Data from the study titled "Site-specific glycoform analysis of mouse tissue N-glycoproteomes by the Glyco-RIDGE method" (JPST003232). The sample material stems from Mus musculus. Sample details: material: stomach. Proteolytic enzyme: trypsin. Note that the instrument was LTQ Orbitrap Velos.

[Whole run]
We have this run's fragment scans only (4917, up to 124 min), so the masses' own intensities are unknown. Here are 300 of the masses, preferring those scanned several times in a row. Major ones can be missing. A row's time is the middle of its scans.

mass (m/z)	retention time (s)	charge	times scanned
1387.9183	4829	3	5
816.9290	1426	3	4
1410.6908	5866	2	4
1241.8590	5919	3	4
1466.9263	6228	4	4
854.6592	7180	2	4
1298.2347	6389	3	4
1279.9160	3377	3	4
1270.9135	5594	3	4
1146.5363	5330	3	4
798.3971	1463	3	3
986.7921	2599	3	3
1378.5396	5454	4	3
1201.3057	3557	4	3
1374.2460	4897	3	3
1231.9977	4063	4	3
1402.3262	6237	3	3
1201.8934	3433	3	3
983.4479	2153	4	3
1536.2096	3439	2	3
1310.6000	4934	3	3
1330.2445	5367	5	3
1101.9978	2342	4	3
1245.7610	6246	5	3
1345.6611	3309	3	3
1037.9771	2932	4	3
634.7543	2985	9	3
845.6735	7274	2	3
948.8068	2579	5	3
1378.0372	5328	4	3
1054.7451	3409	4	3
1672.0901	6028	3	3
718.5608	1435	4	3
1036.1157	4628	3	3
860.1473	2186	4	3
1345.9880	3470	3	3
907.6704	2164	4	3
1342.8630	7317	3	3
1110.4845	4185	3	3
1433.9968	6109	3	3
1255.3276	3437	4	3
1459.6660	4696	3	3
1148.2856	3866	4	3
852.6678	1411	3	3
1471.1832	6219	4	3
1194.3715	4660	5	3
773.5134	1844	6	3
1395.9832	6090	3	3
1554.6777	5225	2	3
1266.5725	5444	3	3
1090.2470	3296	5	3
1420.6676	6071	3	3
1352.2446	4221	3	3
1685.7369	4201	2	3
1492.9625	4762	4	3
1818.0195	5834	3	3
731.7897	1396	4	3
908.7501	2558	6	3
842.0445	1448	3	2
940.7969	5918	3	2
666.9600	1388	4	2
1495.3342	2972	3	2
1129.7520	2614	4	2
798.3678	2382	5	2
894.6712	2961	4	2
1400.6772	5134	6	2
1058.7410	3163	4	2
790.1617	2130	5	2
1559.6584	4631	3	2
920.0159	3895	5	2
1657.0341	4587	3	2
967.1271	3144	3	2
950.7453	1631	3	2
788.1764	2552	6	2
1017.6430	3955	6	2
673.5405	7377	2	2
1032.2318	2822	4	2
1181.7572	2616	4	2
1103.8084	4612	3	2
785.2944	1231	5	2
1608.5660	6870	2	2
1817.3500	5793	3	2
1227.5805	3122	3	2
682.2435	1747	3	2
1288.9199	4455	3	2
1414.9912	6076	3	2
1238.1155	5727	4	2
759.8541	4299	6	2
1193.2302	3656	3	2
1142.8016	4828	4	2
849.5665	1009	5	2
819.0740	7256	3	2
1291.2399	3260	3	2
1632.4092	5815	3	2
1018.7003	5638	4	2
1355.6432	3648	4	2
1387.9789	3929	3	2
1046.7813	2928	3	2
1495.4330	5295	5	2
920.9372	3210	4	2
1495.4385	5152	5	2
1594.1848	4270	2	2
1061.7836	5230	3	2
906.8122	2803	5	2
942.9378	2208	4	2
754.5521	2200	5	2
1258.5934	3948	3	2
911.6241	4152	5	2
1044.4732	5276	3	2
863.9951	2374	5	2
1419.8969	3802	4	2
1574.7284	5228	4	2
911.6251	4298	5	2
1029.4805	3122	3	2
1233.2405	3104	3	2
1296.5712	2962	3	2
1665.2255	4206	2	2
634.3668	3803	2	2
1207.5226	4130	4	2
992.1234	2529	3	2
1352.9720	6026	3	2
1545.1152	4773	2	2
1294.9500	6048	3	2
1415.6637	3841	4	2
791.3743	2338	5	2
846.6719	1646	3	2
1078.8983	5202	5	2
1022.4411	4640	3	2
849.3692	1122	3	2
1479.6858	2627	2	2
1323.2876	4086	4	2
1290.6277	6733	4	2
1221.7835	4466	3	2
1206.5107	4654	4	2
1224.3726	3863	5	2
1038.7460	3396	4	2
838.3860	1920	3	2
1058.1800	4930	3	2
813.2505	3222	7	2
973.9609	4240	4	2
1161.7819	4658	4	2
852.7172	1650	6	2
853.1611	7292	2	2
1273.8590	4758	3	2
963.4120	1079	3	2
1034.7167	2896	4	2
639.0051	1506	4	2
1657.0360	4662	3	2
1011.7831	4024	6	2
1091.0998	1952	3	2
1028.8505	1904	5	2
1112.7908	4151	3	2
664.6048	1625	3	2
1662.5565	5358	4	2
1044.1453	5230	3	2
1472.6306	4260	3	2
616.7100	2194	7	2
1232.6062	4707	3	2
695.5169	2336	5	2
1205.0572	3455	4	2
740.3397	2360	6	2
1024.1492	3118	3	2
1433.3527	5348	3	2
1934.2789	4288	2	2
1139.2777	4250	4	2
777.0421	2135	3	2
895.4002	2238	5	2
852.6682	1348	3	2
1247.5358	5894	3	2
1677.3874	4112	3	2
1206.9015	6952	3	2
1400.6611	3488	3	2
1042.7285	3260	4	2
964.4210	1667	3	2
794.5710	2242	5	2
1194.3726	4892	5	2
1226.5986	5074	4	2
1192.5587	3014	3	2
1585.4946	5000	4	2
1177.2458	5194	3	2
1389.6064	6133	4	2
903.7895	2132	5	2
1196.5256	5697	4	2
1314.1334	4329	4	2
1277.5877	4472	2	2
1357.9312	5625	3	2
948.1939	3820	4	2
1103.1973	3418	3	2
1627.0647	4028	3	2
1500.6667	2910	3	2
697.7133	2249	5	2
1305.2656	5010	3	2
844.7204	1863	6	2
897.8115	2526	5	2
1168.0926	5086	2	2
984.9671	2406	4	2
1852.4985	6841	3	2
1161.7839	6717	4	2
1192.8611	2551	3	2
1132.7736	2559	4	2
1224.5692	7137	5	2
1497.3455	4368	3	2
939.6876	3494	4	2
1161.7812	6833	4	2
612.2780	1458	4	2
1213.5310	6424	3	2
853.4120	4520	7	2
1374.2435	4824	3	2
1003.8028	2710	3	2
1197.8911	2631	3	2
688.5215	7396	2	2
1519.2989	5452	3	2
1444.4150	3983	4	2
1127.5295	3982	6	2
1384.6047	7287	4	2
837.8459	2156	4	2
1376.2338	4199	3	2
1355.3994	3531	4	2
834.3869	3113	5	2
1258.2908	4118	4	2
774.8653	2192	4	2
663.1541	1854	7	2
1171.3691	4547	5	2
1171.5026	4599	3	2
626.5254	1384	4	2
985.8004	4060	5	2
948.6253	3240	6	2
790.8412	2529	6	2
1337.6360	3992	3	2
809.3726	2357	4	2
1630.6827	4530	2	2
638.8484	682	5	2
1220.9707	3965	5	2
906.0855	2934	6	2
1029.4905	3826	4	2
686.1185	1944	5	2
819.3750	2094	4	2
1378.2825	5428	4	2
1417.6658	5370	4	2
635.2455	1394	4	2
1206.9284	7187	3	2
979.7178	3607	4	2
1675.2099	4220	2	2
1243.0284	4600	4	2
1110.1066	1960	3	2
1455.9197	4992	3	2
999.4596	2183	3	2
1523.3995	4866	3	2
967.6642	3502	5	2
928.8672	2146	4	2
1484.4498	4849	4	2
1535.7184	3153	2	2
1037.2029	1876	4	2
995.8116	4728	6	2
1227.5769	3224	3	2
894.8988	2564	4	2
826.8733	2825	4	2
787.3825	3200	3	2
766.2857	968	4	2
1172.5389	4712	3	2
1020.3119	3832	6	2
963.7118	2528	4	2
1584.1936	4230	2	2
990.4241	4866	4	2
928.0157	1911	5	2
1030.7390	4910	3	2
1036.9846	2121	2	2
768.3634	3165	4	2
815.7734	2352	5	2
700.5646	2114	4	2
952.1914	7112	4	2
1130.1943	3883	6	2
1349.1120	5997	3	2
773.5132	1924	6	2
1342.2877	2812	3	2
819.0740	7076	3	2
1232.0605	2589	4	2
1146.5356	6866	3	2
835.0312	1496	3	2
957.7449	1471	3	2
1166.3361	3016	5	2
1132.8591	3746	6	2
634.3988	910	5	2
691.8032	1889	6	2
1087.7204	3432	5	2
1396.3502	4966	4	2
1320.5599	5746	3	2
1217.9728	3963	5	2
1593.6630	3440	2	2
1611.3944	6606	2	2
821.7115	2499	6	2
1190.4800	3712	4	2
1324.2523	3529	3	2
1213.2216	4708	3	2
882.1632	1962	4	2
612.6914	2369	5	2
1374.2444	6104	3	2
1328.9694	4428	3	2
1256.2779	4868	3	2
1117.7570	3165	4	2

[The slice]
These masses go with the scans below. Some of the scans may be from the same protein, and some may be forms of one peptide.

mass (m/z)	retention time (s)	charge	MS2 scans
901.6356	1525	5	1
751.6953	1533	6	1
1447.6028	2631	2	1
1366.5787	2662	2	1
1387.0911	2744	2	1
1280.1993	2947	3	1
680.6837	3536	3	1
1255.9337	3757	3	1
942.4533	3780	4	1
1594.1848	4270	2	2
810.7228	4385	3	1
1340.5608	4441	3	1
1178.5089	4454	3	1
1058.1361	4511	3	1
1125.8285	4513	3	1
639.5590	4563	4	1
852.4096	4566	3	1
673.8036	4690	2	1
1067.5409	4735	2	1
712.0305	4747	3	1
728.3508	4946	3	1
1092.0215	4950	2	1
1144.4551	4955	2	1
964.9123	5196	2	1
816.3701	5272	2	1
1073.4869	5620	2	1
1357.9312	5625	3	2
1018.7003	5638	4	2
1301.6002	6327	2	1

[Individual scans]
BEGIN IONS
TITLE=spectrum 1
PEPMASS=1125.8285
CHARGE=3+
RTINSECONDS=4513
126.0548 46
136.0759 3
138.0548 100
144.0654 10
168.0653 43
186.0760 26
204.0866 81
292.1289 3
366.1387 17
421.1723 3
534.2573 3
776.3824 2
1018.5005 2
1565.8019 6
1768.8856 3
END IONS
Best candidate: YQEIIELESSLNK plus an N-glycan near 1810 Da; its composition is open, good, 90%
From: Collagen alpha-5(VI) chain (Col6a5, A6H584)
Annotated peaks:
* 136.0759 = Y immonium
* 138.0548 = oxonium HexNAc fragment
* 144.0654 = oxonium HexNAc fragment
* 168.0653 = oxonium HexNAc-2H2O
* 186.0760 = oxonium HexNAc-H2O
* 204.0866 = oxonium HexNAc
* 292.1289 = b2
* 366.1387 = oxonium HexHexNAc
* 421.1723 = b3
* 534.2573 = b4
* 776.3824 = b6
* 1018.5005 = b8
* 1565.8019 = Y0
* 1768.8856 = Y1

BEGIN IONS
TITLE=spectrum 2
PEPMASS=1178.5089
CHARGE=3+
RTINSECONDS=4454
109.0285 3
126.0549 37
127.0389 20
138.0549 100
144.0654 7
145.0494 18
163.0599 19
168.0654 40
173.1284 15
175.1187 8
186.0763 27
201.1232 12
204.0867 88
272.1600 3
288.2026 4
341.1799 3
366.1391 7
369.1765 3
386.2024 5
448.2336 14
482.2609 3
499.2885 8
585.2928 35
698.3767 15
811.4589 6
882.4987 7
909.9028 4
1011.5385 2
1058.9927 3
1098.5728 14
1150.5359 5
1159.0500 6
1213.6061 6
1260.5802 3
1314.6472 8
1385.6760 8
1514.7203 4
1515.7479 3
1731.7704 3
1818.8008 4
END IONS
Best candidate: TVAN(HexNAc2Hex5)LSGC(cam)EATDSEALIHC(cam)LR, good, 90%
From: Pyrethroid hydrolase Ces2a (Ces2a, Q8QZR3)
Annotated peaks:
* 138.0549 = oxonium HexNAc fragment
* 144.0654 = oxonium HexNAc fragment
* 168.0654 = oxonium HexNAc-2H2O
* 173.1284 = a2
* 175.1187 = y1
* 186.0763 = oxonium HexNAc-H2O
* 201.1232 = b2
* 204.0867 = oxonium HexNAc
* 272.1600 = b3
* 288.2026 = y2
* 341.1799 = y5-NH3(2+)
* 366.1391 = oxonium HexHexNAc
* 369.1765 = b4-NH3
* 386.2024 = b4
* 448.2336 = y3
* 482.2609 = b5-NH3
* 499.2885 = b5
* 585.2928 = y4
* 698.3767 = y5
* 811.4589 = y6
* 882.4987 = y7
* 909.9028 = y16(2+)
* 1011.5385 = y8
* 1058.9927 = y19(2+)
* 1098.5728 = y9
* 1159.0500 = Y0(2+)
* 1213.6061 = y10
* 1260.5802 = Y1(2+)
* 1314.6472 = y11
* 1385.6760 = y12
* 1514.7203 = y13
* 1731.7704 = y15
* 1818.8008 = y16

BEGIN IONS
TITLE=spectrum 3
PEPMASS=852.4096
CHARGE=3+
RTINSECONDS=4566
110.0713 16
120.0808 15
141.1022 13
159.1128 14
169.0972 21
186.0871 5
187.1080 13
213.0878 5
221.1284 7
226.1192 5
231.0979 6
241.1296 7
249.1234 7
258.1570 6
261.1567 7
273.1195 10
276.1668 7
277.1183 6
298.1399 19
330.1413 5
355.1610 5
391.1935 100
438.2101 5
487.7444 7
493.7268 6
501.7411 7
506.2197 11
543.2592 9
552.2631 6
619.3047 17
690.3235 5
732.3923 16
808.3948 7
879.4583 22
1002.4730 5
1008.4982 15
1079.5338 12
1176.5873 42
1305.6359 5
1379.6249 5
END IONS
Best candidate: VSGQGLHEGHTFEPAEFIIDTRD, firm, 99%
From: Filamin-A (Flna, Q8BTM8)
Annotated peaks:
* 110.0713 = H immonium
* 120.0808 = F immonium
* 159.1128 = a2
* 169.0972 = b2-H2O
* 186.0871 = internal GQ
* 187.1080 = b2
* 221.1284 = internal TF-CO
* 226.1192 = b3-H2O
* 249.1234 = internal TF
* 258.1570 = internal TR
* 273.1195 = y2-NH3
* 277.1183 = internal FE
* 298.1399 = internal EPA
* 330.1413 = internal SGQG
* 355.1610 = b4-NH3
* 391.1935 = y3
* 501.7411 = b10(2+)
* 506.2197 = y4
* 543.2592 = b11-H2O(2+)
* 552.2631 = b11(2+)
* 619.3047 = y5
* 690.3235 = b13(2+)
* 732.3923 = y6
* 808.3948 = b8
* 879.4583 = y7
* 1002.4730 = b10
* 1008.4982 = y8
* 1079.5338 = y9
* 1176.5873 = y10
* 1305.6359 = y11
* 1379.6249 = b13

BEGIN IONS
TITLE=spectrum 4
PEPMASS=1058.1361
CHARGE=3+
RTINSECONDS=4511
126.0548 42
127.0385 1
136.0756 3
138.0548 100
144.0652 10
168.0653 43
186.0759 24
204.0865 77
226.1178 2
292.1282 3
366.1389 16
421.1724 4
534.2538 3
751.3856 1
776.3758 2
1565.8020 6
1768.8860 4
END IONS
Best candidate: YQEIIELESSLNK carrying about 1607 Da of N-glycan of unsettled composition, good, 90%
From: Collagen alpha-5(VI) chain (Col6a5, A6H584)
Annotated peaks:
* 136.0756 = Y immonium
* 138.0548 = oxonium HexNAc fragment
* 144.0652 = oxonium HexNAc fragment
* 168.0653 = oxonium HexNAc-2H2O
* 186.0759 = oxonium HexNAc-H2O
* 204.0865 = oxonium HexNAc
* 292.1282 = b2
* 366.1389 = oxonium HexHexNAc
* 421.1724 = b3
* 534.2538 = b4
* 776.3758 = b6
* 1565.8020 = Y0
* 1768.8860 = Y1

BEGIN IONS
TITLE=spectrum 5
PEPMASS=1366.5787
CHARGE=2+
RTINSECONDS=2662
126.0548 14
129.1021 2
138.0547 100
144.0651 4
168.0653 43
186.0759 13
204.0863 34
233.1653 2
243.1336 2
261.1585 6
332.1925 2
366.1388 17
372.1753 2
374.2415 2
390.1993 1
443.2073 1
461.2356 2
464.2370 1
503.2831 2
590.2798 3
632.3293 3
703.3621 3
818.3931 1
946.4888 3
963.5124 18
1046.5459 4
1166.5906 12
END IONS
Best candidate: LFIEEANK, glycosylated (about 1769 Da of glycan, composition uncertain), good, 90%
From: Laminin subunit alpha-4 (Lama4, P97927)
Annotated peaks:
* 129.1021 = y1-H2O
* 138.0547 = oxonium HexNAc fragment
* 144.0651 = oxonium HexNAc fragment
* 168.0653 = oxonium HexNAc-2H2O
* 186.0759 = oxonium HexNAc-H2O
* 204.0863 = oxonium HexNAc
* 233.1653 = a2
* 243.1336 = internal IE
* 261.1585 = b2
* 332.1925 = y3
* 366.1388 = oxonium HexHexNAc
* 372.1753 = internal IEE
* 374.2415 = b3
* 390.1993 = internal FIE
* 461.2356 = y4
* 503.2831 = b4
* 590.2798 = y5
* 632.3293 = b5
* 703.3621 = b6
* 963.5124 = Y0
* 1166.5906 = Y1

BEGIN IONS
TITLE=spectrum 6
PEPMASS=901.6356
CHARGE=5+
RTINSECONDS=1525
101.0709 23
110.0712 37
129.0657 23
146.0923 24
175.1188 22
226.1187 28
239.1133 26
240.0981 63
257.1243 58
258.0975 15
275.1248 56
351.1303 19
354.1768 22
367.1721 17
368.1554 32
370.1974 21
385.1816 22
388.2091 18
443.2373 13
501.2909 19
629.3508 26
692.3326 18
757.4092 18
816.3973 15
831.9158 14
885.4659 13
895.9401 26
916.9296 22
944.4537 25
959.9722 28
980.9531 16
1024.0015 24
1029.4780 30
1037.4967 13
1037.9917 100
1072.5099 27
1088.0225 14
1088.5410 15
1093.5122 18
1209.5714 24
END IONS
Best candidate: HHLLQQQQQQQHQQQQQQQPQQQQQQHQQQQQQQR, good, 90%
From: TBC1 domain family member 5 (Tbc1d5, Q80XQ2)
Annotated peaks:
* 101.0709 = Q immonium
* 110.0712 = H immonium
* 175.1188 = y1
* 275.1248 = b2
* 354.1768 = internal QQP
* 370.1974 = b3-H2O
* 385.1816 = internal QQQ
* 388.2091 = b3
* 443.2373 = b7(2+)
* 501.2909 = b4
* 629.3508 = b5
* 757.4092 = b6
* 831.9158 = b13(2+)
* 885.4659 = b7
* 895.9401 = b14(2+)
* 959.9722 = b15(2+)
* 1024.0015 = b16(2+)
* 1037.4967 = y16(2+)
* 1088.0225 = b17(2+)

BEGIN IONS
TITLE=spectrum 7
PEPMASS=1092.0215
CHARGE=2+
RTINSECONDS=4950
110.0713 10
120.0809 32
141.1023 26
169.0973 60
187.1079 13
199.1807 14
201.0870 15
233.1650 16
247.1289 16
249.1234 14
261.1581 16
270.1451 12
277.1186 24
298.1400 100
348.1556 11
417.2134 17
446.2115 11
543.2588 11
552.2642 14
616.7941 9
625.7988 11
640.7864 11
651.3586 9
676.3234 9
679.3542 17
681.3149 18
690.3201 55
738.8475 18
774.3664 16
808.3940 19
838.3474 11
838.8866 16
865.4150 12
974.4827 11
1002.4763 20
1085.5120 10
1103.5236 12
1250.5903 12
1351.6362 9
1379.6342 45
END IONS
Relative to scan 3, this peptide measures about 372.18 Da lighter. The peaks in common include that scan's b2, b8, b10, b11(2+), b13 and b13(2+). Shifted by that mass: scan 3's y5 to 247.1289 (y2 here).
Best candidate: VSGQGLHEGHTFEPAEFIID, firm, 99%
From: Filamin-A (Flna, Q8BTM8)
Annotated peaks:
* 110.0713 = H immonium
* 120.0809 = F immonium
* 169.0973 = b2-H2O
* 187.1079 = b2
* 201.0870 = internal AE
* 233.1650 = internal FI-CO
* 247.1289 = y2
* 249.1234 = internal TF
* 261.1581 = internal FI
* 277.1186 = internal FE
* 298.1400 = internal EPA
* 348.1556 = internal AEF
* 543.2588 = b11-H2O(2+)
* 552.2642 = b11(2+)
* 616.7941 = b12-H2O(2+)
* 625.7988 = b12(2+)
* 651.3586 = a7
* 679.3542 = b7
* 681.3149 = b13-H2O(2+)
* 690.3201 = b13(2+)
* 738.8475 = b14(2+)
* 774.3664 = b15(2+)
* 808.3940 = b8
* 838.8866 = b16(2+)
* 865.4150 = b9
* 974.4827 = a10
* 1002.4763 = b10
* 1085.5120 = b11-H2O
* 1103.5236 = b11
* 1250.5903 = b12
* 1351.6362 = a13
* 1379.6342 = b13

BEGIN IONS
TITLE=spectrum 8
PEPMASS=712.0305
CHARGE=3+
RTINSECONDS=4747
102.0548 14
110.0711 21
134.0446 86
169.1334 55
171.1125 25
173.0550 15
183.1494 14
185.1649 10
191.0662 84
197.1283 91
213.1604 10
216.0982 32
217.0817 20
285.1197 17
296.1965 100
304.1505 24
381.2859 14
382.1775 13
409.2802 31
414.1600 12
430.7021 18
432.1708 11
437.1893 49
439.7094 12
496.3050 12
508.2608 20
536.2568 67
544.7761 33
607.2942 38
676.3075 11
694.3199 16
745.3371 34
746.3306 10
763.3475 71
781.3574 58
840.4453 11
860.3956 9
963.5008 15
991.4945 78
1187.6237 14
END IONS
Best candidate: NGQHVASSPIPVVISQSEIGD, firm, 99%
From: Filamin-A (Flna, Q8BTM8)
Annotated peaks:
* 102.0548 = E immonium
* 110.0711 = H immonium
* 134.0446 = y1
* 169.1334 = internal PV-CO
* 171.1125 = internal VA
* 173.0550 = y2-H2O
* 185.1649 = internal VI-CO
* 191.0662 = y2
* 197.1283 = internal PV
* 213.1604 = internal VI
* 216.0982 = internal SQ
* 217.0817 = internal SE
* 296.1965 = internal PVV
* 304.1505 = y3
* 382.1775 = b8-H2O(2+)
* 409.2802 = internal IPVV
* 430.7021 = b9-H2O(2+)
* 432.1708 = internal SQSE
* 437.1893 = b4
* 439.7094 = b9(2+)
* 508.2608 = a5
* 536.2568 = b5
* 544.7761 = b11(2+)
* 607.2942 = b6
* 694.3199 = b7
* 763.3475 = b8-H2O
* 781.3574 = b8
* 860.3956 = b9-H2O
* 963.5008 = b19-H2O(2+)
* 991.4945 = b10
* 1187.6237 = b12

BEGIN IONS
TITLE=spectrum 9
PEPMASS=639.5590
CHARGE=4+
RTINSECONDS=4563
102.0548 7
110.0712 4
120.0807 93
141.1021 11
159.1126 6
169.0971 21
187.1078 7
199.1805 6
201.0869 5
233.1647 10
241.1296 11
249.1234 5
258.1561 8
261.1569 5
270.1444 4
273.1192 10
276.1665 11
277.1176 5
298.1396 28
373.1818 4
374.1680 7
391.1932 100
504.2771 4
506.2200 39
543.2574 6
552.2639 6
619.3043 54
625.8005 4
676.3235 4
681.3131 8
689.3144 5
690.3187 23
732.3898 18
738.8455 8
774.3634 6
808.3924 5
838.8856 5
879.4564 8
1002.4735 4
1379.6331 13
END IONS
Same neutral mass as scan 3, in a different charge state and at about the same time. Recurring here: scan 3's b11(2+), b13, b13(2+), y3, y4, y5, y6 and y7.
Best candidate: VSGQGLHEGHTFEPAEFIIDTRD, firm, 99%
From: Filamin-A (Flna, Q8BTM8)
Annotated peaks:
* 102.0548 = E immonium
* 110.0712 = H immonium
* 120.0807 = F immonium
* 159.1126 = a2
* 169.0971 = b2-H2O
* 187.1078 = b2
* 201.0869 = internal AE
* 249.1234 = internal TF
* 258.1561 = internal TR
* 273.1192 = y2-NH3
* 277.1176 = internal FE
* 298.1396 = internal EPA
* 373.1818 = y3-H2O
* 374.1680 = y3-NH3
* 391.1932 = y3
* 506.2200 = y4
* 543.2574 = b11-H2O(2+)
* 552.2639 = b11(2+)
* 619.3043 = y5
* 625.8005 = b12(2+)
* 681.3131 = b13-H2O(2+)
* 690.3187 = b13(2+)
* 732.3898 = y6
* 738.8455 = b14(2+)
* 774.3634 = b15(2+)
* 808.3924 = b8
* 838.8856 = b16(2+)
* 879.4564 = y7
* 1002.4735 = b10
* 1379.6331 = b13

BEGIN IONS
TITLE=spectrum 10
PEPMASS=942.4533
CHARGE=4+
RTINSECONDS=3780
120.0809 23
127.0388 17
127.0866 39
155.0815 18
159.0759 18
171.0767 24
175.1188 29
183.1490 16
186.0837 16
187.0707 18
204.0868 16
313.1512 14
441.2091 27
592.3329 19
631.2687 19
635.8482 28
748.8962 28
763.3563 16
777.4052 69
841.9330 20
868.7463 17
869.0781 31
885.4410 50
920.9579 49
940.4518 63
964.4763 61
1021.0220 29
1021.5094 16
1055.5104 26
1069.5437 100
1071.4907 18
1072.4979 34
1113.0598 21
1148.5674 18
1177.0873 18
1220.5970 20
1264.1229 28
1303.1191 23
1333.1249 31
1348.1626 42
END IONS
Best candidate: ANSTQEPSQQPASSGASPLSASEGPESPGSSRPSVAGLR as its M+1 isotope, firm, 98%
From: PDZ and LIM domain protein 5 (Pdlim5, Q8CI51)
Annotated peaks:
* 127.0866 = internal GP-CO
* 155.0815 = internal GP
* 159.0759 = internal AS
* 175.1188 = y1
* 186.0837 = b2
* 187.0707 = internal EG
* 313.1512 = internal PSQ
* 441.2091 = internal PSQQ
* 592.3329 = y12(2+)
* 631.2687 = b6
* 635.8482 = y13(2+)
* 748.8962 = y15(2+)
* 777.4052 = y16(2+)
* 841.9330 = y17(2+)
* 885.4410 = y18(2+)
* 920.9579 = y19(2+)
* 964.4763 = y20(2+)
* 1021.0220 = y21(2+)
* 1069.5437 = y22(2+)
* 1113.0598 = y23(2+)
* 1148.5674 = y24(2+)
* 1177.0873 = y25(2+)
* 1220.5970 = y26(2+)
* 1264.1229 = y27(2+)
* 1348.1626 = y29(2+)

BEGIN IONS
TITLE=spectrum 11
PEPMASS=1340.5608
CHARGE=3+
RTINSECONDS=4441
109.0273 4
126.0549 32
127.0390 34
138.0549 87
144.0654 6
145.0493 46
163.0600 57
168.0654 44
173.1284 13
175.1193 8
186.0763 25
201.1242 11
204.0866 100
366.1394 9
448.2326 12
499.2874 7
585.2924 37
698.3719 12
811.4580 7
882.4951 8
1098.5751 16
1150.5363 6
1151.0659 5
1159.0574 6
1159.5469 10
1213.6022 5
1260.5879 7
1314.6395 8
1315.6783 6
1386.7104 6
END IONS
Best candidate: TVAN(HexNAc2Hex8)LSGC(cam)EATDSEALIHC(cam)LR, good, 90%
From: Pyrethroid hydrolase Ces2a (Ces2a, Q8QZR3)
Annotated peaks:
* 138.0549 = oxonium HexNAc fragment
* 144.0654 = oxonium HexNAc fragment
* 168.0654 = oxonium HexNAc-2H2O
* 173.1284 = a2
* 175.1193 = y1
* 186.0763 = oxonium HexNAc-H2O
* 201.1242 = b2
* 204.0866 = oxonium HexNAc
* 366.1394 = oxonium HexHexNAc
* 448.2326 = y3
* 499.2874 = b5
* 585.2924 = y4
* 698.3719 = y5
* 811.4580 = y6
* 882.4951 = y7
* 1098.5751 = y9
* 1159.0574 = Y0(2+)
* 1213.6022 = y10
* 1260.5879 = Y1(2+)
* 1314.6395 = y11

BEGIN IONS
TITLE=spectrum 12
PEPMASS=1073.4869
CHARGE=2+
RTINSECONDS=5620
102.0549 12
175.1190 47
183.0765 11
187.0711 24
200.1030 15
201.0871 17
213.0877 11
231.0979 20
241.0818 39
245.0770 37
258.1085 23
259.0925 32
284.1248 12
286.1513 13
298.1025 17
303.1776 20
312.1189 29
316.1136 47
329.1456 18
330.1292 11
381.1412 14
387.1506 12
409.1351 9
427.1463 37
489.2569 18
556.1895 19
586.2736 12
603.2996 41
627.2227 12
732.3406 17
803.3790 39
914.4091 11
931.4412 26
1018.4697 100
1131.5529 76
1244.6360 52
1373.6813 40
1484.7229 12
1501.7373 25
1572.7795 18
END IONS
Best candidate: EEADEAQELLSQAENWQR, firm, 99%
From: Laminin subunit alpha-4 (Lama4, P97927)
Annotated peaks:
* 102.0549 = a1
* 175.1190 = y1
* 183.0765 = internal EA-H2O
* 187.0711 = internal AD
* 200.1030 = internal AQ
* 201.0871 = internal EA
* 231.0979 = a2
* 241.0818 = b2-H2O
* 245.0770 = internal DE
* 258.1085 = internal QE
* 259.0925 = b2
* 286.1513 = y2-NH3
* 298.1025 = internal EAD-H2O
* 303.1776 = y2
* 312.1189 = b3-H2O
* 316.1136 = internal EAD
* 329.1456 = internal EAQ
* 330.1292 = b3
* 387.1506 = internal ADEA
* 427.1463 = b4-H2O
* 489.2569 = y3
* 556.1895 = b5-H2O
* 586.2736 = y4-NH3
* 603.2996 = y4
* 627.2227 = b6-H2O
* 732.3406 = y5
* 803.3790 = y6
* 914.4091 = y7-NH3
* 931.4412 = y7
* 1018.4697 = y8
* 1131.5529 = y9
* 1244.6360 = y10
* 1373.6813 = y11
* 1484.7229 = y12-NH3
* 1501.7373 = y12
* 1572.7795 = y13

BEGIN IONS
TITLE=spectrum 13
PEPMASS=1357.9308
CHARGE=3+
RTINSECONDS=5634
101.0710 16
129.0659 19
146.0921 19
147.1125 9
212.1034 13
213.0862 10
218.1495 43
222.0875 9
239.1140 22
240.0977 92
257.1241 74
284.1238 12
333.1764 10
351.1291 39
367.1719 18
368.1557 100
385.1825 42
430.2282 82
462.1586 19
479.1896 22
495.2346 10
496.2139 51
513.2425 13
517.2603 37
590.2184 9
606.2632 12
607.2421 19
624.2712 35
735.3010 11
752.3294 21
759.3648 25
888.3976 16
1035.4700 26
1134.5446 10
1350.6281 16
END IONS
Best candidate: (pyro)-QQQQQQQQQQQEQQHSSFEDELSEVFENQSPDAK, good, 90%
From: Chromogranin-A (Chga, P26339)
Annotated peaks:
* 101.0710 = Q immonium
* 147.1125 = y1
* 212.1034 = a2
* 213.0862 = internal PD
* 218.1495 = y2
* 222.0875 = b2-H2O
* 240.0977 = b2
* 257.1241 = internal QQ
* 284.1238 = internal PDA
* 333.1764 = y3
* 351.1291 = b3-NH3
* 368.1557 = b3
* 385.1825 = internal QQQ
* 430.2282 = y4
* 479.1896 = b4-NH3
* 496.2139 = b4
* 513.2425 = internal QQQQ
* 517.2603 = y5
* 606.2632 = b5-H2O
* 607.2421 = b5-NH3
* 624.2712 = b5
* 735.3010 = b6-NH3
* 752.3294 = b6
* 759.3648 = y7
* 888.3976 = y8
* 1035.4700 = y9
* 1134.5446 = y10

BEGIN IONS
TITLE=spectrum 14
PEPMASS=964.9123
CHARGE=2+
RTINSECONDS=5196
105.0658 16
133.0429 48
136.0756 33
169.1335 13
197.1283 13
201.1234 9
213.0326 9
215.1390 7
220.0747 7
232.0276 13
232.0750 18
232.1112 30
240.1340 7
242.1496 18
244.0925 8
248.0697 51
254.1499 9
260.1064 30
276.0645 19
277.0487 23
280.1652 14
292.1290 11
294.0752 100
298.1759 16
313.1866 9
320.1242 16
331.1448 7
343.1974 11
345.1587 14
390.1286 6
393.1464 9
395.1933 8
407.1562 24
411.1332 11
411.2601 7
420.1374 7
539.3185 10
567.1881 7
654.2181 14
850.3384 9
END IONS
Best candidate: SC(cam)YQDPVTLQLAC(cam)VC(cam)D, good, 90%
From: Laminin subunit beta-1 (Lamb1, P02469)
Annotated peaks:
* 133.0429 = C(cam) immonium
* 136.0756 = Y immonium
* 220.0747 = a2
* 248.0697 = b2
* 276.0645 = y2-H2O
* 280.1652 = internal PVT-H2O
* 294.0752 = y2
* 298.1759 = internal PVT
* 313.1866 = internal QLA
* 331.1448 = internal AC(cam)V
* 343.1974 = internal TLQ
* 345.1587 = internal LAC(cam)
* 393.1464 = y3
* 407.1562 = internal YQD
* 411.1332 = b3
* 411.2601 = internal PVTL
* 420.1374 = internal C(cam)VC(cam)
* 539.3185 = internal PVTLQ
* 567.1881 = internal C(cam)YQD
* 654.2181 = b5
* 850.3384 = b7

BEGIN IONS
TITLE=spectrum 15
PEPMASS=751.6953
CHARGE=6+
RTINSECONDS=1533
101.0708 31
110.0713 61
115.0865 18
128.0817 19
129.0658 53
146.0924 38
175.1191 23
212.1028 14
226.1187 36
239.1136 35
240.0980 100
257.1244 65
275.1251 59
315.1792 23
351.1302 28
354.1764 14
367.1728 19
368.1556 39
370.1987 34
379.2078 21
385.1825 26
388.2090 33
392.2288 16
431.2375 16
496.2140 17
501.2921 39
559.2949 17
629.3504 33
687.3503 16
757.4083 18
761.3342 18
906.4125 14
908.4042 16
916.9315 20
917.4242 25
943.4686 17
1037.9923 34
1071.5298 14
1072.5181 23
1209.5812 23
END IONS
Best candidate: HHLLQQQQQQQHQQQQQQQPQQQQQQHQ(deam)QQQQQQR, speculative, 35%; else HHLLQQQQQQQHQQQQQQQPQQQQQ(deam)QHQQQQQQQR, speculative, 5%; else HHLLQQQQQQQHQQQQQQQPQQQQQQ(deam)HQQQQQQQR, speculative, 5%; else HHLLQQQQQQQHQQQQQQQPQQQ(deam)QQQHQQQQQQQR, speculative, 5%
From: TBC1 domain family member 5 (Tbc1d5, Q80XQ2), if the peptide is right
Annotated peaks for the first candidate:
* 101.0708 = Q immonium
* 110.0713 = H immonium
* 175.1191 = y1
* 226.1187 = internal QP
* 257.1244 = internal QQ
* 275.1251 = b2
* 315.1792 = b5(2+)
* 354.1764 = internal QQP
* 370.1987 = b3-H2O
* 379.2078 = b6(2+)
* 385.1825 = internal QQQ
* 388.2090 = b3
* 431.2375 = y3
* 501.2921 = b4
* 559.2949 = y4
* 629.3504 = b5
* 687.3503 = y5
* 757.4083 = b6
* 916.9315 = y14-NH3(2+)
* 943.4686 = y7
* 1037.9923 = y16(2+)
* 1072.5181 = y8
* 1209.5812 = y9

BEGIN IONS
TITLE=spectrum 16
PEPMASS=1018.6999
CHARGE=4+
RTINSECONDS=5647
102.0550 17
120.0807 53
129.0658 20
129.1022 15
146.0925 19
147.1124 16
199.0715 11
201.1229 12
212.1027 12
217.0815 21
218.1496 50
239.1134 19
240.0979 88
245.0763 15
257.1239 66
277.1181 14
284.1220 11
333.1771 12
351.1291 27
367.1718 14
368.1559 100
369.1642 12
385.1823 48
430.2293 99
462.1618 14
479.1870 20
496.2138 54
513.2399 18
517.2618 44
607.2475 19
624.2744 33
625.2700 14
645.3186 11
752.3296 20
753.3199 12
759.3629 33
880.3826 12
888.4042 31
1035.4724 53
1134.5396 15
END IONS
Same neutral mass as scan 13, in a different charge state and at about the same time. Recurring here: that scan's y2, y3, y4, y5, y7, y8, y9 and y10.
Best candidate: (pyro)-QQQQQQQQQQQEQQHSSFEDELSEVFENQSPDAK, good, 90%
From: Chromogranin-A (Chga, P26339)
Annotated peaks:
* 102.0550 = E immonium
* 120.0807 = F immonium
* 129.1022 = y1-H2O
* 147.1124 = y1
* 199.0715 = internal SE-H2O
* 201.1229 = y2-NH3
* 212.1027 = a2
* 217.0815 = internal SE
* 218.1496 = y2
* 240.0979 = b2
* 245.0763 = internal ED
* 257.1239 = internal QQ
* 277.1181 = internal FE
* 284.1220 = internal PDA
* 333.1771 = y3
* 351.1291 = b3-NH3
* 368.1559 = b3
* 385.1823 = internal QQQ
* 430.2293 = y4
* 479.1870 = b4-NH3
* 496.2138 = b4
* 513.2399 = internal QQQQ
* 517.2618 = y5
* 607.2475 = b5-NH3
* 624.2744 = b5
* 645.3186 = y6
* 752.3296 = b6
* 759.3629 = y7
* 880.3826 = b7
* 888.4042 = y8
* 1035.4724 = y9
* 1134.5396 = y10

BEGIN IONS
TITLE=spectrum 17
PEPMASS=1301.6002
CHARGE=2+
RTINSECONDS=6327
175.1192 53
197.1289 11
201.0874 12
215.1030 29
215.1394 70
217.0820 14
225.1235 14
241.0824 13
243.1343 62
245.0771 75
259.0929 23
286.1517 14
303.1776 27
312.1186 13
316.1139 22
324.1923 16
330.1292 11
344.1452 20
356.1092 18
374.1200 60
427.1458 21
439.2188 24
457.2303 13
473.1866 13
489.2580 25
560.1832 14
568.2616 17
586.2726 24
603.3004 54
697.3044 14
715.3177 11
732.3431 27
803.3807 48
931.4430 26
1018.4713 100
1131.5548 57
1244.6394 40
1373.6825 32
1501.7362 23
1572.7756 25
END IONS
Compared with scan 12, the neutral mass is about 456.23 Da heavier. Recurring here: that scan's y6, y7, y8, y9, y10, y11, y12 and y13. Shifted by that mass: that scan's b2 to 715.3177 (b6 here).
Best candidate: ELVDEEADEAQELLSQAENWQR, firm, 99%
From: Laminin subunit alpha-4 (Lama4, P97927)
Annotated peaks:
* 175.1192 = y1
* 201.0874 = internal EA
* 215.1030 = internal VD
* 215.1394 = a2
* 217.0820 = internal DE-CO
* 225.1235 = b2-H2O
* 241.0824 = internal EE-H2O
* 243.1343 = b2
* 245.0771 = internal DE
* 259.0929 = internal EE
* 286.1517 = y2-NH3
* 303.1776 = y2
* 312.1186 = internal EEA-H2O
* 316.1139 = internal EAD
* 324.1923 = b3-H2O
* 330.1292 = internal EEA
* 344.1452 = internal VDE
* 356.1092 = internal DEE-H2O
* 374.1200 = internal DEE
* 439.2188 = b4-H2O
* 457.2303 = b4
* 473.1866 = internal VDEE
* 489.2580 = y3
* 568.2616 = b5-H2O
* 586.2726 = b5
* 603.3004 = y4
* 697.3044 = b6-H2O
* 715.3177 = b6
* 732.3431 = y5
* 803.3807 = y6
* 931.4430 = y7
* 1018.4713 = y8
* 1131.5548 = y9
* 1244.6394 = y10
* 1373.6825 = y11
* 1501.7362 = y12
* 1572.7756 = y13

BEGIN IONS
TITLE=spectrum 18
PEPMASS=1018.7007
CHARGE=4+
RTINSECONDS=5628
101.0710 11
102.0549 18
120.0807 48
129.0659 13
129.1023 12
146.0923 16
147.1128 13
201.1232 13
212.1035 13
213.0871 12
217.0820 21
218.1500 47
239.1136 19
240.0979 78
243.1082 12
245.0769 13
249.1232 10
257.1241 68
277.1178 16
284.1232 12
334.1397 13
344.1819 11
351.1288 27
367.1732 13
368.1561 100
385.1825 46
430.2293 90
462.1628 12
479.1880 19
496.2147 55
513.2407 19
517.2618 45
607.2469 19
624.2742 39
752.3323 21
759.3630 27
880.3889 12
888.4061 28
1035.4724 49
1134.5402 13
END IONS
The same neutral mass as scan 13, at another charge and at about the same time. Recurring here: that scan's y1, y2, y4, y5, y7, y8, y9 and y10.
Best candidate: (pyro)-QQQQQQQQQQQEQQHSSFEDELSEVFENQSPDAK, good, 90%
From: Chromogranin-A (Chga, P26339)
Annotated peaks:
* 101.0710 = Q immonium
* 102.0549 = E immonium
* 120.0807 = F immonium
* 129.1023 = y1-H2O
* 147.1128 = y1
* 201.1232 = y2-NH3
* 212.1035 = a2
* 213.0871 = internal PD
* 217.0820 = internal SE
* 218.1500 = y2
* 240.0979 = b2
* 243.1082 = internal NQ
* 245.0769 = internal ED
* 249.1232 = internal FE-CO
* 257.1241 = internal QQ
* 277.1178 = internal FE
* 284.1232 = internal PDA
* 351.1288 = b3-NH3
* 368.1561 = b3
* 385.1825 = internal QQQ
* 430.2293 = y4
* 479.1880 = b4-NH3
* 496.2147 = b4
* 513.2407 = internal QQQQ
* 517.2618 = y5
* 607.2469 = b5-NH3
* 624.2742 = b5
* 752.3323 = b6
* 759.3630 = y7
* 880.3889 = b7
* 888.4061 = y8
* 1035.4724 = y9
* 1134.5402 = y10

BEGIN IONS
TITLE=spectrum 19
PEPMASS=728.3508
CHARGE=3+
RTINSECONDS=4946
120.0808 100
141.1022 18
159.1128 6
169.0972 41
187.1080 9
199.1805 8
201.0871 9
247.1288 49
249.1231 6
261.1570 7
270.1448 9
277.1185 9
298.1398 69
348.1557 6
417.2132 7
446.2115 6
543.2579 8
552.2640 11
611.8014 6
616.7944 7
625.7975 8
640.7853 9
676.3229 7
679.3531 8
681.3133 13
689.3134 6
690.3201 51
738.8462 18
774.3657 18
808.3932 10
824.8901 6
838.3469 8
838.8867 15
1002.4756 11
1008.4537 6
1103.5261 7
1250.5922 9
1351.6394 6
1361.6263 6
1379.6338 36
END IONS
Same neutral mass as scan 7, in a different charge state and at about the same time. Recurring here: scan 7's b12, b12(2+), b13, b13(2+), b14(2+), b15(2+), b16(2+) and y2.
Best candidate: VSGQGLHEGHTFEPAEFIID, firm, 99%
From: Filamin-A (Flna, Q8BTM8)
Annotated peaks:
* 120.0808 = F immonium
* 159.1128 = a2
* 169.0972 = b2-H2O
* 187.1080 = b2
* 201.0871 = internal AE
* 247.1288 = y2
* 249.1231 = internal TF
* 277.1185 = internal FE
* 298.1398 = internal EPA
* 348.1557 = internal AEF
* 543.2579 = b11-H2O(2+)
* 552.2640 = b11(2+)
* 616.7944 = b12-H2O(2+)
* 625.7975 = b12(2+)
* 679.3531 = b7
* 681.3133 = b13-H2O(2+)
* 690.3201 = b13(2+)
* 738.8462 = b14(2+)
* 774.3657 = b15(2+)
* 808.3932 = b8
* 838.8867 = b16(2+)
* 1002.4756 = b10
* 1103.5261 = b11
* 1250.5922 = b12
* 1351.6394 = a13
* 1361.6263 = b13-H2O
* 1379.6338 = b13

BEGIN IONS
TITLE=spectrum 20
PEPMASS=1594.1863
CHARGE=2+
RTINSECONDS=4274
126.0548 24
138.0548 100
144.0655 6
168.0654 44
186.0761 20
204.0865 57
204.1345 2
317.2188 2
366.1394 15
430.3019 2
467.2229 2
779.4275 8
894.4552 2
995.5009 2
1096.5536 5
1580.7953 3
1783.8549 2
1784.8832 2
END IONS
Best candidate: EAGNITTDGYEILGK carrying about 1607 Da of N-glycan of unsettled composition, good, 90%
From: Collagen alpha-1(XII) chain (Col12a1, Q60847)
Annotated peaks:
* 138.0548 = oxonium HexNAc fragment
* 144.0655 = oxonium HexNAc fragment
* 168.0654 = oxonium HexNAc-2H2O
* 186.0761 = oxonium HexNAc-H2O
* 204.0865 = oxonium HexNAc
* 204.1345 = y2
* 317.2188 = y3
* 366.1394 = oxonium HexHexNAc
* 430.3019 = y4
* 467.2229 = b5-H2O
* 779.4275 = y7
* 894.4552 = y8
* 995.5009 = y9
* 1096.5536 = y10
* 1580.7953 = Y0
* 1783.8549 = Y1

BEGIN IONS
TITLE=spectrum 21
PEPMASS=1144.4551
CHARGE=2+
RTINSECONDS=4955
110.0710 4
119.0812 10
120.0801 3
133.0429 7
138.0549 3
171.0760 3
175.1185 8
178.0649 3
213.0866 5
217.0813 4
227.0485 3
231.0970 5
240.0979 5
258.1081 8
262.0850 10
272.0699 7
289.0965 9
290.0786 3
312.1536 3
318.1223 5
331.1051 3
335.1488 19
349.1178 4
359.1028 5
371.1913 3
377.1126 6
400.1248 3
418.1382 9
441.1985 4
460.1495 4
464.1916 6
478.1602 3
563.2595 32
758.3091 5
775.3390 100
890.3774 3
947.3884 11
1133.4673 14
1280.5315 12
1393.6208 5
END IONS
Best candidate: TC(cam)SEC(cam)QELFWGDPDVEC(cam)R, firm, 99%
From: Laminin subunit beta-1 (Lamb1, P02469)
Annotated peaks:
* 120.0801 = F immonium
* 133.0429 = C(cam) immonium
* 175.1185 = y1
* 213.0866 = internal DP
* 217.0813 = internal SE
* 240.0979 = internal QE-H2O
* 258.1081 = internal QE
* 262.0850 = b2
* 272.0699 = internal EC(cam)-H2O
* 289.0965 = internal C(cam)Q
* 290.0786 = internal EC(cam)
* 312.1536 = internal PDV
* 318.1223 = y2-NH3
* 331.1051 = b3-H2O
* 335.1488 = y2
* 349.1178 = b3
* 359.1028 = internal C(cam)SE-H2O
* 371.1913 = internal QEL
* 377.1126 = internal C(cam)SE
* 400.1248 = internal EC(cam)Q-H2O
* 418.1382 = internal EC(cam)Q
* 441.1985 = internal PDVE
* 460.1495 = b4-H2O
* 464.1916 = y3
* 478.1602 = b4
* 563.2595 = y4
* 758.3091 = y6-NH3
* 775.3390 = y6
* 947.3884 = y8
* 1133.4673 = y9
* 1280.5315 = y10
* 1393.6208 = y11

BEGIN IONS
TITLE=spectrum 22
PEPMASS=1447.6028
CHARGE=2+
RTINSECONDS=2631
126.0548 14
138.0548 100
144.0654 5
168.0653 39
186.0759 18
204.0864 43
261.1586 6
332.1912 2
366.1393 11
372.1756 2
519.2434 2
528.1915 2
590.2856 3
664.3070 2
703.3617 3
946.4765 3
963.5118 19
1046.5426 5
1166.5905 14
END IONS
Best candidate: LFIEEANK with an N-glycan of about 1931 Da, composition not settled, good, 90%
From: Laminin subunit alpha-4 (Lama4, P97927)
Annotated peaks:
* 138.0548 = oxonium HexNAc fragment
* 144.0654 = oxonium HexNAc fragment
* 168.0653 = oxonium HexNAc-2H2O
* 186.0759 = oxonium HexNAc-H2O
* 204.0864 = oxonium HexNAc
* 261.1586 = b2
* 332.1912 = y3
* 366.1393 = oxonium HexHexNAc
* 372.1756 = internal IEE
* 519.2434 = internal FIEE
* 528.1915 = oxonium Hex2HexNAc
* 590.2856 = y5
* 703.3617 = b6
* 963.5118 = Y0
* 1166.5905 = Y1

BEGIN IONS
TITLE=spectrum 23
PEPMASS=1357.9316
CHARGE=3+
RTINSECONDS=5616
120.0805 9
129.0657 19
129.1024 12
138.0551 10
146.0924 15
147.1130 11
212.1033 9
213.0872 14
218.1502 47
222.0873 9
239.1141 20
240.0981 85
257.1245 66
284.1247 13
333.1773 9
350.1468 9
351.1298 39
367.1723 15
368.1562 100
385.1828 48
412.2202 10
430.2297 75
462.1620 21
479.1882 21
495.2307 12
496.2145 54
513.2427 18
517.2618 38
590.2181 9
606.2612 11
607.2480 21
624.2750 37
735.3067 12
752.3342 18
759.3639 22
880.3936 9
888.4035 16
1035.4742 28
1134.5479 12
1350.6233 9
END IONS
Same neutral mass as scan 18, in a different charge state and at about the same time. The peaks in common include that scan's y1, y2, y4, y5, y7, y8, y9 and y10.
Best candidate: (pyro)-QQQQQQQQQQQEQQHSSFEDELSEVFENQSPDAK, good, 90%
From: Chromogranin-A (Chga, P26339)
Annotated peaks:
* 120.0805 = F immonium
* 129.1024 = y1-H2O
* 147.1130 = y1
* 212.1033 = a2
* 213.0872 = internal PD
* 218.1502 = y2
* 222.0873 = b2-H2O
* 240.0981 = b2
* 257.1245 = internal QQ
* 284.1247 = internal PDA
* 333.1773 = y3
* 350.1468 = b3-H2O
* 351.1298 = b3-NH3
* 368.1562 = b3
* 385.1828 = internal QQQ
* 412.2202 = y4-H2O
* 430.2297 = y4
* 479.1882 = b4-NH3
* 496.2145 = b4
* 513.2427 = internal QQQQ
* 517.2618 = y5
* 606.2612 = b5-H2O
* 607.2480 = b5-NH3
* 624.2750 = b5
* 735.3067 = b6-NH3
* 752.3342 = b6
* 759.3639 = y7
* 880.3936 = b7
* 888.4035 = y8
* 1035.4742 = y9
* 1134.5479 = y10
* 1350.6233 = y12

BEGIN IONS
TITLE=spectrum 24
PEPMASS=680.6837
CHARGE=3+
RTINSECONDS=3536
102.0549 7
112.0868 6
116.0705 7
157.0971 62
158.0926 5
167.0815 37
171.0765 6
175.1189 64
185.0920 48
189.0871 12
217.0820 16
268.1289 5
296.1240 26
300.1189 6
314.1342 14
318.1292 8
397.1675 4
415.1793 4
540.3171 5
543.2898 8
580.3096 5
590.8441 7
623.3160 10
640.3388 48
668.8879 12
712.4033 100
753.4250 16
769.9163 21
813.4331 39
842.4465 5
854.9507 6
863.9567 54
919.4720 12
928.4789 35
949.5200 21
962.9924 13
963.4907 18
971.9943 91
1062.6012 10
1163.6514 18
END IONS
Best candidate: PSETSDSGVTLGRLPPAAER, firm, 99%
From: Laminin subunit alpha-4 (Lama4, P97927)
Annotated peaks:
* 102.0549 = E immonium
* 112.0868 = R-NH3 immonium
* 157.0971 = a2
* 158.0926 = y1-NH3
* 167.0815 = b2-H2O
* 171.0765 = internal TS-H2O
* 175.1189 = y1
* 185.0920 = b2
* 189.0871 = internal TS
* 217.0820 = internal SE
* 296.1240 = b3-H2O
* 300.1189 = internal SET-H2O
* 314.1342 = b3
* 318.1292 = internal SET
* 397.1675 = b4-H2O
* 415.1793 = b4
* 540.3171 = y10(2+)
* 543.2898 = y5
* 590.8441 = y11(2+)
* 623.3160 = y6-NH3
* 640.3388 = y6
* 668.8879 = y13(2+)
* 712.4033 = y14(2+)
* 753.4250 = y7
* 769.9163 = y15(2+)
* 813.4331 = y16(2+)
* 854.9507 = y17-H2O(2+)
* 863.9567 = y17(2+)
* 919.4720 = y18-H2O(2+)
* 928.4789 = y18(2+)
* 949.5200 = y9-NH3
* 962.9924 = y19-H2O(2+)
* 963.4907 = y19-H2O(2+) isotope
* 971.9943 = y19(2+)
* 1062.6012 = y10-NH3
* 1163.6514 = y11-NH3

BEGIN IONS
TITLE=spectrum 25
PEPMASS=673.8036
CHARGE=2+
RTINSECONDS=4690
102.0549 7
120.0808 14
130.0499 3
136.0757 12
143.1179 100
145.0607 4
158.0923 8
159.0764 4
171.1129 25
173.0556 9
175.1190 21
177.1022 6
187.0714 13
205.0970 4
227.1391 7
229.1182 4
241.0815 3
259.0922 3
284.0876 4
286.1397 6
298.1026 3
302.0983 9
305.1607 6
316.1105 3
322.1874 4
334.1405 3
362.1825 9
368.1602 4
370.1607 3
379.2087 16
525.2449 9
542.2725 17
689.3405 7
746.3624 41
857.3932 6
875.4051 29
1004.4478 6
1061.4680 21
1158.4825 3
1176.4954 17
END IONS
Best candidate: GLDGEEGFYGFR, firm, 99%
From: Collagen alpha-5(VI) chain (Col6a5, A6H584)
Annotated peaks:
* 102.0549 = E immonium
* 120.0808 = F immonium
* 136.0757 = Y immonium
* 143.1179 = a2
* 145.0607 = internal DG-CO
* 158.0923 = y1-NH3
* 159.0764 = internal GE-CO
* 171.1129 = b2
* 173.0556 = internal DG
* 175.1190 = y1
* 177.1022 = internal GF-CO
* 187.0714 = internal GE
* 205.0970 = internal GF
* 229.1182 = internal LD
* 241.0815 = internal EE-H2O
* 259.0922 = internal EE
* 284.0876 = internal DGE-H2O
* 286.1397 = b3
* 302.0983 = internal DGE
* 305.1607 = y2-NH3
* 322.1874 = y2
* 334.1405 = internal EGF
* 362.1825 = y3-NH3
* 368.1602 = internal GFY
* 379.2087 = y3
* 525.2449 = y4-NH3
* 542.2725 = y4
* 689.3405 = y5
* 746.3624 = y6
* 857.3932 = y7-H2O
* 875.4051 = y7
* 1004.4478 = y8
* 1061.4680 = y9
* 1158.4825 = y10-H2O
* 1176.4954 = y10

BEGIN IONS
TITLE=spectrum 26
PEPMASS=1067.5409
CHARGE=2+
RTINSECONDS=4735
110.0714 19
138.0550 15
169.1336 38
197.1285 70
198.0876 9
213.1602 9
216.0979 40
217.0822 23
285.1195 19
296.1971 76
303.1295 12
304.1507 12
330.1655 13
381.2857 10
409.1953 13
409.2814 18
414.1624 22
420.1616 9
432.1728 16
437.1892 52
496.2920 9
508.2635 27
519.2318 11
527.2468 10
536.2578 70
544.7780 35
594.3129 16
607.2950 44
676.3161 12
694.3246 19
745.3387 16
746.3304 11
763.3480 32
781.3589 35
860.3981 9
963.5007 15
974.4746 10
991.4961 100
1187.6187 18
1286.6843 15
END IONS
Same neutral mass as scan 8, in a different charge state and at about the same time. Shared peaks include scan 8's b5, b6, b7, b8, b10, b11(2+), b12 and y3.
Best candidate: NGQHVASSPIPVVISQSEIGD, firm, 99%
From: Filamin-A (Flna, Q8BTM8)
Annotated peaks:
* 110.0714 = H immonium
* 169.1336 = internal PV-CO
* 197.1285 = internal PV
* 198.0876 = internal SQ-H2O
* 213.1602 = internal VI
* 216.0979 = internal SQ
* 217.0822 = internal SE
* 285.1195 = internal SQS-H2O
* 296.1971 = internal PVV
* 303.1295 = internal SQS
* 304.1507 = y3
* 330.1655 = internal SEI
* 409.1953 = a4
* 409.2814 = internal IPVV
* 420.1616 = b4-NH3
* 432.1728 = internal SQSE
* 437.1892 = b4
* 508.2635 = a5
* 519.2318 = b5-NH3
* 536.2578 = b5
* 544.7780 = b11(2+)
* 594.3129 = b12(2+)
* 607.2950 = b6
* 676.3161 = b7-H2O
* 694.3246 = b7
* 763.3480 = b8-H2O
* 781.3589 = b8
* 860.3981 = b9-H2O
* 963.5007 = b19-H2O(2+)
* 974.4746 = b10-NH3
* 991.4961 = b10
* 1187.6187 = b12
* 1286.6843 = b13

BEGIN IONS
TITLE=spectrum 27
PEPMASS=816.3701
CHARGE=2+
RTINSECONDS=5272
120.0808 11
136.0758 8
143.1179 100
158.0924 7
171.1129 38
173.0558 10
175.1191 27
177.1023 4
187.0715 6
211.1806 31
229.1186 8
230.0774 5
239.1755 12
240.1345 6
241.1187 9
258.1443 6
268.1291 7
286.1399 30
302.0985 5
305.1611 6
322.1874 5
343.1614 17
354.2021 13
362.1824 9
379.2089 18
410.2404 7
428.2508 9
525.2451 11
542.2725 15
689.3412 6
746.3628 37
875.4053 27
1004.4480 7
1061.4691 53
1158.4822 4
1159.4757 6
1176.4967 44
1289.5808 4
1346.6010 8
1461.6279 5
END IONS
Against scan 25, this peptide measures about 285.13 Da heavier. The peaks in common include scan 25's y3, y4, y5, y6, y7, y8, y9 and y10.
Best candidate: GLDGLDGEEGFYGFR, firm, 99%
From: Collagen alpha-5(VI) chain (Col6a5, A6H584)
Annotated peaks:
* 120.0808 = F immonium
* 136.0758 = Y immonium
* 143.1179 = a2
* 158.0924 = y1-NH3
* 171.1129 = b2
* 173.0558 = internal DG
* 175.1191 = y1
* 187.0715 = internal GE
* 229.1186 = internal LD
* 258.1443 = a3
* 268.1291 = b3-H2O
* 286.1399 = b3
* 302.0985 = internal DGE
* 305.1611 = y2-NH3
* 322.1874 = y2
* 343.1614 = b4
* 362.1824 = y3-NH3
* 379.2089 = y3
* 525.2451 = y4-NH3
* 542.2725 = y4
* 689.3412 = y5
* 746.3628 = y6
* 875.4053 = y7
* 1004.4480 = y8
* 1061.4691 = y9
* 1158.4822 = y10-H2O
* 1159.4757 = y10-NH3
* 1176.4967 = y10
* 1289.5808 = y11
* 1346.6010 = y12
* 1461.6279 = y13

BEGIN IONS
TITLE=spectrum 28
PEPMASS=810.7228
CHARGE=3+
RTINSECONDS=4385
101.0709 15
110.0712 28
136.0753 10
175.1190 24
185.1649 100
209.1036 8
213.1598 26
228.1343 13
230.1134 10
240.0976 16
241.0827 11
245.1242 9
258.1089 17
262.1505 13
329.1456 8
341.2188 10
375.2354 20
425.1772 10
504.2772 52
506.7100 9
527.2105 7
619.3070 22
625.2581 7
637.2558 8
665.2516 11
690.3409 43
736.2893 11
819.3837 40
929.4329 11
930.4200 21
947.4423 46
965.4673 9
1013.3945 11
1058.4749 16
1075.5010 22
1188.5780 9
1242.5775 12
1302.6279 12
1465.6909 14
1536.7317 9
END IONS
Best candidate: LVQEATDHAYNLQQEADELSR, firm, 99%
From: Laminin subunit alpha-4 (Lama4, P97927)
Annotated peaks:
* 101.0709 = Q immonium
* 110.0712 = H immonium
* 136.0753 = Y immonium
* 175.1190 = y1
* 185.1649 = a2
* 209.1036 = internal HA
* 213.1598 = b2
* 228.1343 = internal VQ
* 230.1134 = internal QE-CO
* 240.0976 = internal QE-H2O
* 245.1242 = y2-NH3
* 258.1089 = internal QE
* 262.1505 = y2
* 329.1456 = internal QEA
* 341.2188 = b3
* 375.2354 = y3
* 425.1772 = internal ATDH
* 504.2772 = y4
* 619.3070 = y5
* 690.3409 = y6
* 819.3837 = y7
* 929.4329 = y8-H2O
* 930.4200 = y8-NH3
* 947.4423 = y8
* 965.4673 = b9
* 1058.4749 = y9-NH3
* 1075.5010 = y9
* 1188.5780 = y10
* 1242.5775 = b11
* 1302.6279 = y11
* 1465.6909 = y12
* 1536.7317 = y13

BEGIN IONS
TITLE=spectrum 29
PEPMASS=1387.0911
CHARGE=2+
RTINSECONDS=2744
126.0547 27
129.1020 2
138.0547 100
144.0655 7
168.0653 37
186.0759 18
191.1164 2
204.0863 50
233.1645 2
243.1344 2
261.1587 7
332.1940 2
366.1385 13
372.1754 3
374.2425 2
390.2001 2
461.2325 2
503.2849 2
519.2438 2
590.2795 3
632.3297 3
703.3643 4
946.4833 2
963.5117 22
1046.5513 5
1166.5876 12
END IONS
Best candidate: LFIEEANK with an N-glycan of about 1810 Da, composition not settled, good, 90%
From: Laminin subunit alpha-4 (Lama4, P97927)
Annotated peaks:
* 129.1020 = y1-H2O
* 138.0547 = oxonium HexNAc fragment
* 144.0655 = oxonium HexNAc fragment
* 168.0653 = oxonium HexNAc-2H2O
* 186.0759 = oxonium HexNAc-H2O
* 204.0863 = oxonium HexNAc
* 233.1645 = a2
* 243.1344 = internal IE
* 261.1587 = b2
* 332.1940 = y3
* 366.1385 = oxonium HexHexNAc
* 372.1754 = internal IEE
* 374.2425 = b3
* 390.2001 = internal FIE
* 461.2325 = y4
* 503.2849 = b4
* 519.2438 = internal FIEE
* 590.2795 = y5
* 632.3297 = b5
* 703.3643 = b6
* 963.5117 = Y0
* 1166.5876 = Y1

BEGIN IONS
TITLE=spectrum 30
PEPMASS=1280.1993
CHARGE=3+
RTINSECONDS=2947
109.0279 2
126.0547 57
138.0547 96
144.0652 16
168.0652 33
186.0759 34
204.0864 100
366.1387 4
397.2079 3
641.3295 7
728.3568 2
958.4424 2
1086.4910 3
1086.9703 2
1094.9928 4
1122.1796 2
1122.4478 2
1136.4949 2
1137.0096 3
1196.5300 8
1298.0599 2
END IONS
Best candidate: LRNPC(cam)TSEQNC(cam)TSPFSYK, glycosylated (about 1648 Da of glycan, composition uncertain), taking the precursor as the M+2 isotope peak, good, 90%
From: Integrin beta-1 (Itgb1, P09055)
Annotated peaks:
* 138.0547 = oxonium HexNAc fragment
* 144.0652 = oxonium HexNAc fragment
* 168.0652 = oxonium HexNAc-2H2O
* 186.0759 = oxonium HexNAc-H2O
* 204.0864 = oxonium HexNAc
* 366.1387 = oxonium HexHexNAc
* 397.2079 = y3
* 641.3295 = b5
* 728.3568 = y6
* 958.4424 = b8
* 1086.4910 = b9
* 1094.9928 = Y0(2+)
* 1196.5300 = Y1(2+)
* 1298.0599 = Y2(2+)

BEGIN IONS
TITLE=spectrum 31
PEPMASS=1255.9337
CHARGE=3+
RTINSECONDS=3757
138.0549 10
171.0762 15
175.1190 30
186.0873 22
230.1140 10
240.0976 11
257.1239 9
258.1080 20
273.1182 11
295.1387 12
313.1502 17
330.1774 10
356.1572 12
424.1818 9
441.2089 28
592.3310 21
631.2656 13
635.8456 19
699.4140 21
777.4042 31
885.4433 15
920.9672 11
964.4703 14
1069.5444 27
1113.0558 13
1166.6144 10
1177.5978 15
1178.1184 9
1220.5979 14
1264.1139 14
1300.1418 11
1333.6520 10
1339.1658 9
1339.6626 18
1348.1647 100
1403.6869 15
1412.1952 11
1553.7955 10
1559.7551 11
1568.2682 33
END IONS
Best candidate: ANSTQEPSQQPASSGASPLSASEGPESPGSSRPSVAGLR, good, 90%
From: PDZ and LIM domain protein 5 (Pdlim5, Q8CI51)
Annotated peaks:
* 175.1190 = y1
* 186.0873 = b2
* 230.1140 = internal TQ
* 240.0976 = internal QE-H2O
* 257.1239 = internal QQ
* 258.1080 = internal QE
* 273.1182 = b3
* 295.1387 = internal PSQ-H2O
* 313.1502 = internal PSQ
* 356.1572 = b4-H2O
* 441.2089 = internal PSQQ
* 592.3310 = y12(2+)
* 631.2656 = b6
* 635.8456 = y13(2+)
* 699.4140 = y7
* 777.4042 = y16(2+)
* 885.4433 = y18(2+)
* 920.9672 = y19(2+)
* 964.4703 = y20(2+)
* 1069.5444 = y22(2+)
* 1113.0558 = y23(2+)
* 1166.6144 = y12-NH3
* 1220.5979 = y26(2+)
* 1264.1139 = y27(2+)
* 1339.1658 = y29-H2O(2+)
* 1339.6626 = y29-NH3(2+)
* 1348.1647 = y29(2+)
* 1403.6869 = y30-NH3(2+)
* 1412.1952 = y30(2+)
* 1553.7955 = y16
* 1559.7551 = y33-NH3(2+)
* 1568.2682 = y33(2+)

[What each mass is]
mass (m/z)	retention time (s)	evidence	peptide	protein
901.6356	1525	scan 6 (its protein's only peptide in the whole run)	HHLLQQQQQQQHQQQQQQQPQQQQQQHQQQQQQQR	Tbc1d5 (rests on one peptide)
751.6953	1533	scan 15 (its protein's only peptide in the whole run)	HHLLQQQQQQQHQQQQQQQPQQQQQQHQ(deam)QQQQQQR (only a guess)	Tbc1d5, if the peptide is right (rests on one peptide)
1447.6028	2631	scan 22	LFIEEANK with an N-glycan of about 1931 Da, composition not settled	Lama4
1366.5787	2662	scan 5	LFIEEANK, glycosylated (about 1769 Da of glycan, composition uncertain)	Lama4
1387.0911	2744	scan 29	LFIEEANK plus an N-glycan near 1810 Da; its composition is open	Lama4
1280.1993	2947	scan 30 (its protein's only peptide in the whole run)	LRNPC(cam)TSEQNC(cam)TSPFSYK plus an N-glycan near 1648 Da; its composition is open, taking the precursor as the M+2 isotope peak	Itgb1 (rests on one peptide)
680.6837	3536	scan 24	PSETSDSGVTLGRLPPAAER	Lama4
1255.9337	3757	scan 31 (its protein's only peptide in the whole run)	ANSTQEPSQQPASSGASPLSASEGPESPGSSRPSVAGLR	Pdlim5 (rests on one peptide)
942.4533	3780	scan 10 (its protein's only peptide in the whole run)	ANSTQEPSQQPASSGASPLSASEGPESPGSSRPSVAGLR as its M+1 isotope	Pdlim5 (rests on one peptide)
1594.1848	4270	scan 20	EAGNITTDGYEILGK plus an N-glycan near 1607 Da; its composition is open	Col12a1
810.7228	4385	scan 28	LVQEATDHAYNLQQEADELSR	Lama4
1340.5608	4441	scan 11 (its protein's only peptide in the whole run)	TVAN(HexNAc2Hex8)LSGC(cam)EATDSEALIHC(cam)LR	Ces2a (rests on one peptide)
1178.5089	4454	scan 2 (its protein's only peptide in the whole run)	TVAN(HexNAc2Hex5)LSGC(cam)EATDSEALIHC(cam)LR	Ces2a (rests on one peptide)
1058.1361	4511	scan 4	YQEIIELESSLNK, glycosylated (about 1607 Da of glycan, composition uncertain)	Col6a5
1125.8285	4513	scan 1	YQEIIELESSLNK with an N-glycan of about 1810 Da, composition not settled	Col6a5
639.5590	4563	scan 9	VSGQGLHEGHTFEPAEFIIDTRD	Flna
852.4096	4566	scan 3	VSGQGLHEGHTFEPAEFIIDTRD	Flna
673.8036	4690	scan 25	GLDGEEGFYGFR	Col6a5
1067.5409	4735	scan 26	NGQHVASSPIPVVISQSEIGD	Flna
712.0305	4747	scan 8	NGQHVASSPIPVVISQSEIGD	Flna
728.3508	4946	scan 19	VSGQGLHEGHTFEPAEFIID	Flna
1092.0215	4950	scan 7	VSGQGLHEGHTFEPAEFIID	Flna
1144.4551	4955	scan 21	TC(cam)SEC(cam)QELFWGDPDVEC(cam)R	Lamb1
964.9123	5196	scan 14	SC(cam)YQDPVTLQLAC(cam)VC(cam)D	Lamb1
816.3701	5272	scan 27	GLDGLDGEEGFYGFR	Col6a5
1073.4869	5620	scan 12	EEADEAQELLSQAENWQR	Lama4
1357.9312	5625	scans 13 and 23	(pyro)-QQQQQQQQQQQEQQHSSFEDELSEVFENQSPDAK	Chga
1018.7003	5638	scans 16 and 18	(pyro)-QQQQQQQQQQQEQQHSSFEDELSEVFENQSPDAK	Chga
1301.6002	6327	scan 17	ELVDEEADEAQELLSQAENWQR	Lama4

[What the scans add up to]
- Scans 1, 4, 25 and 27: 3 peptides of Collagen alpha-5(VI) chain (Col6a5, A6H584). These scans cover residues 1085-1097 and 1499-1513 of its 2640 residues.
- Scans 3, 7, 8, 9, 19 and 26: 3 peptides of Filamin-A (Flna, Q8BTM8). These scans cover residues 2026-2046 and 2052-2074 of its 2647 residues.
- Scans 5, 12, 17, 22, 24, 28 and 29: 5 peptides of Laminin subunit alpha-4 (Lama4, P97927). These scans cover residues 47-66, 434-455, 579-599 and 729-736 of its 1816 residues.
- Scans 14 and 21: 2 peptides of Laminin subunit beta-1 (Lamb1, P02469). These scans cover residues 932-947 and 1113-1130 of its 1786 residues.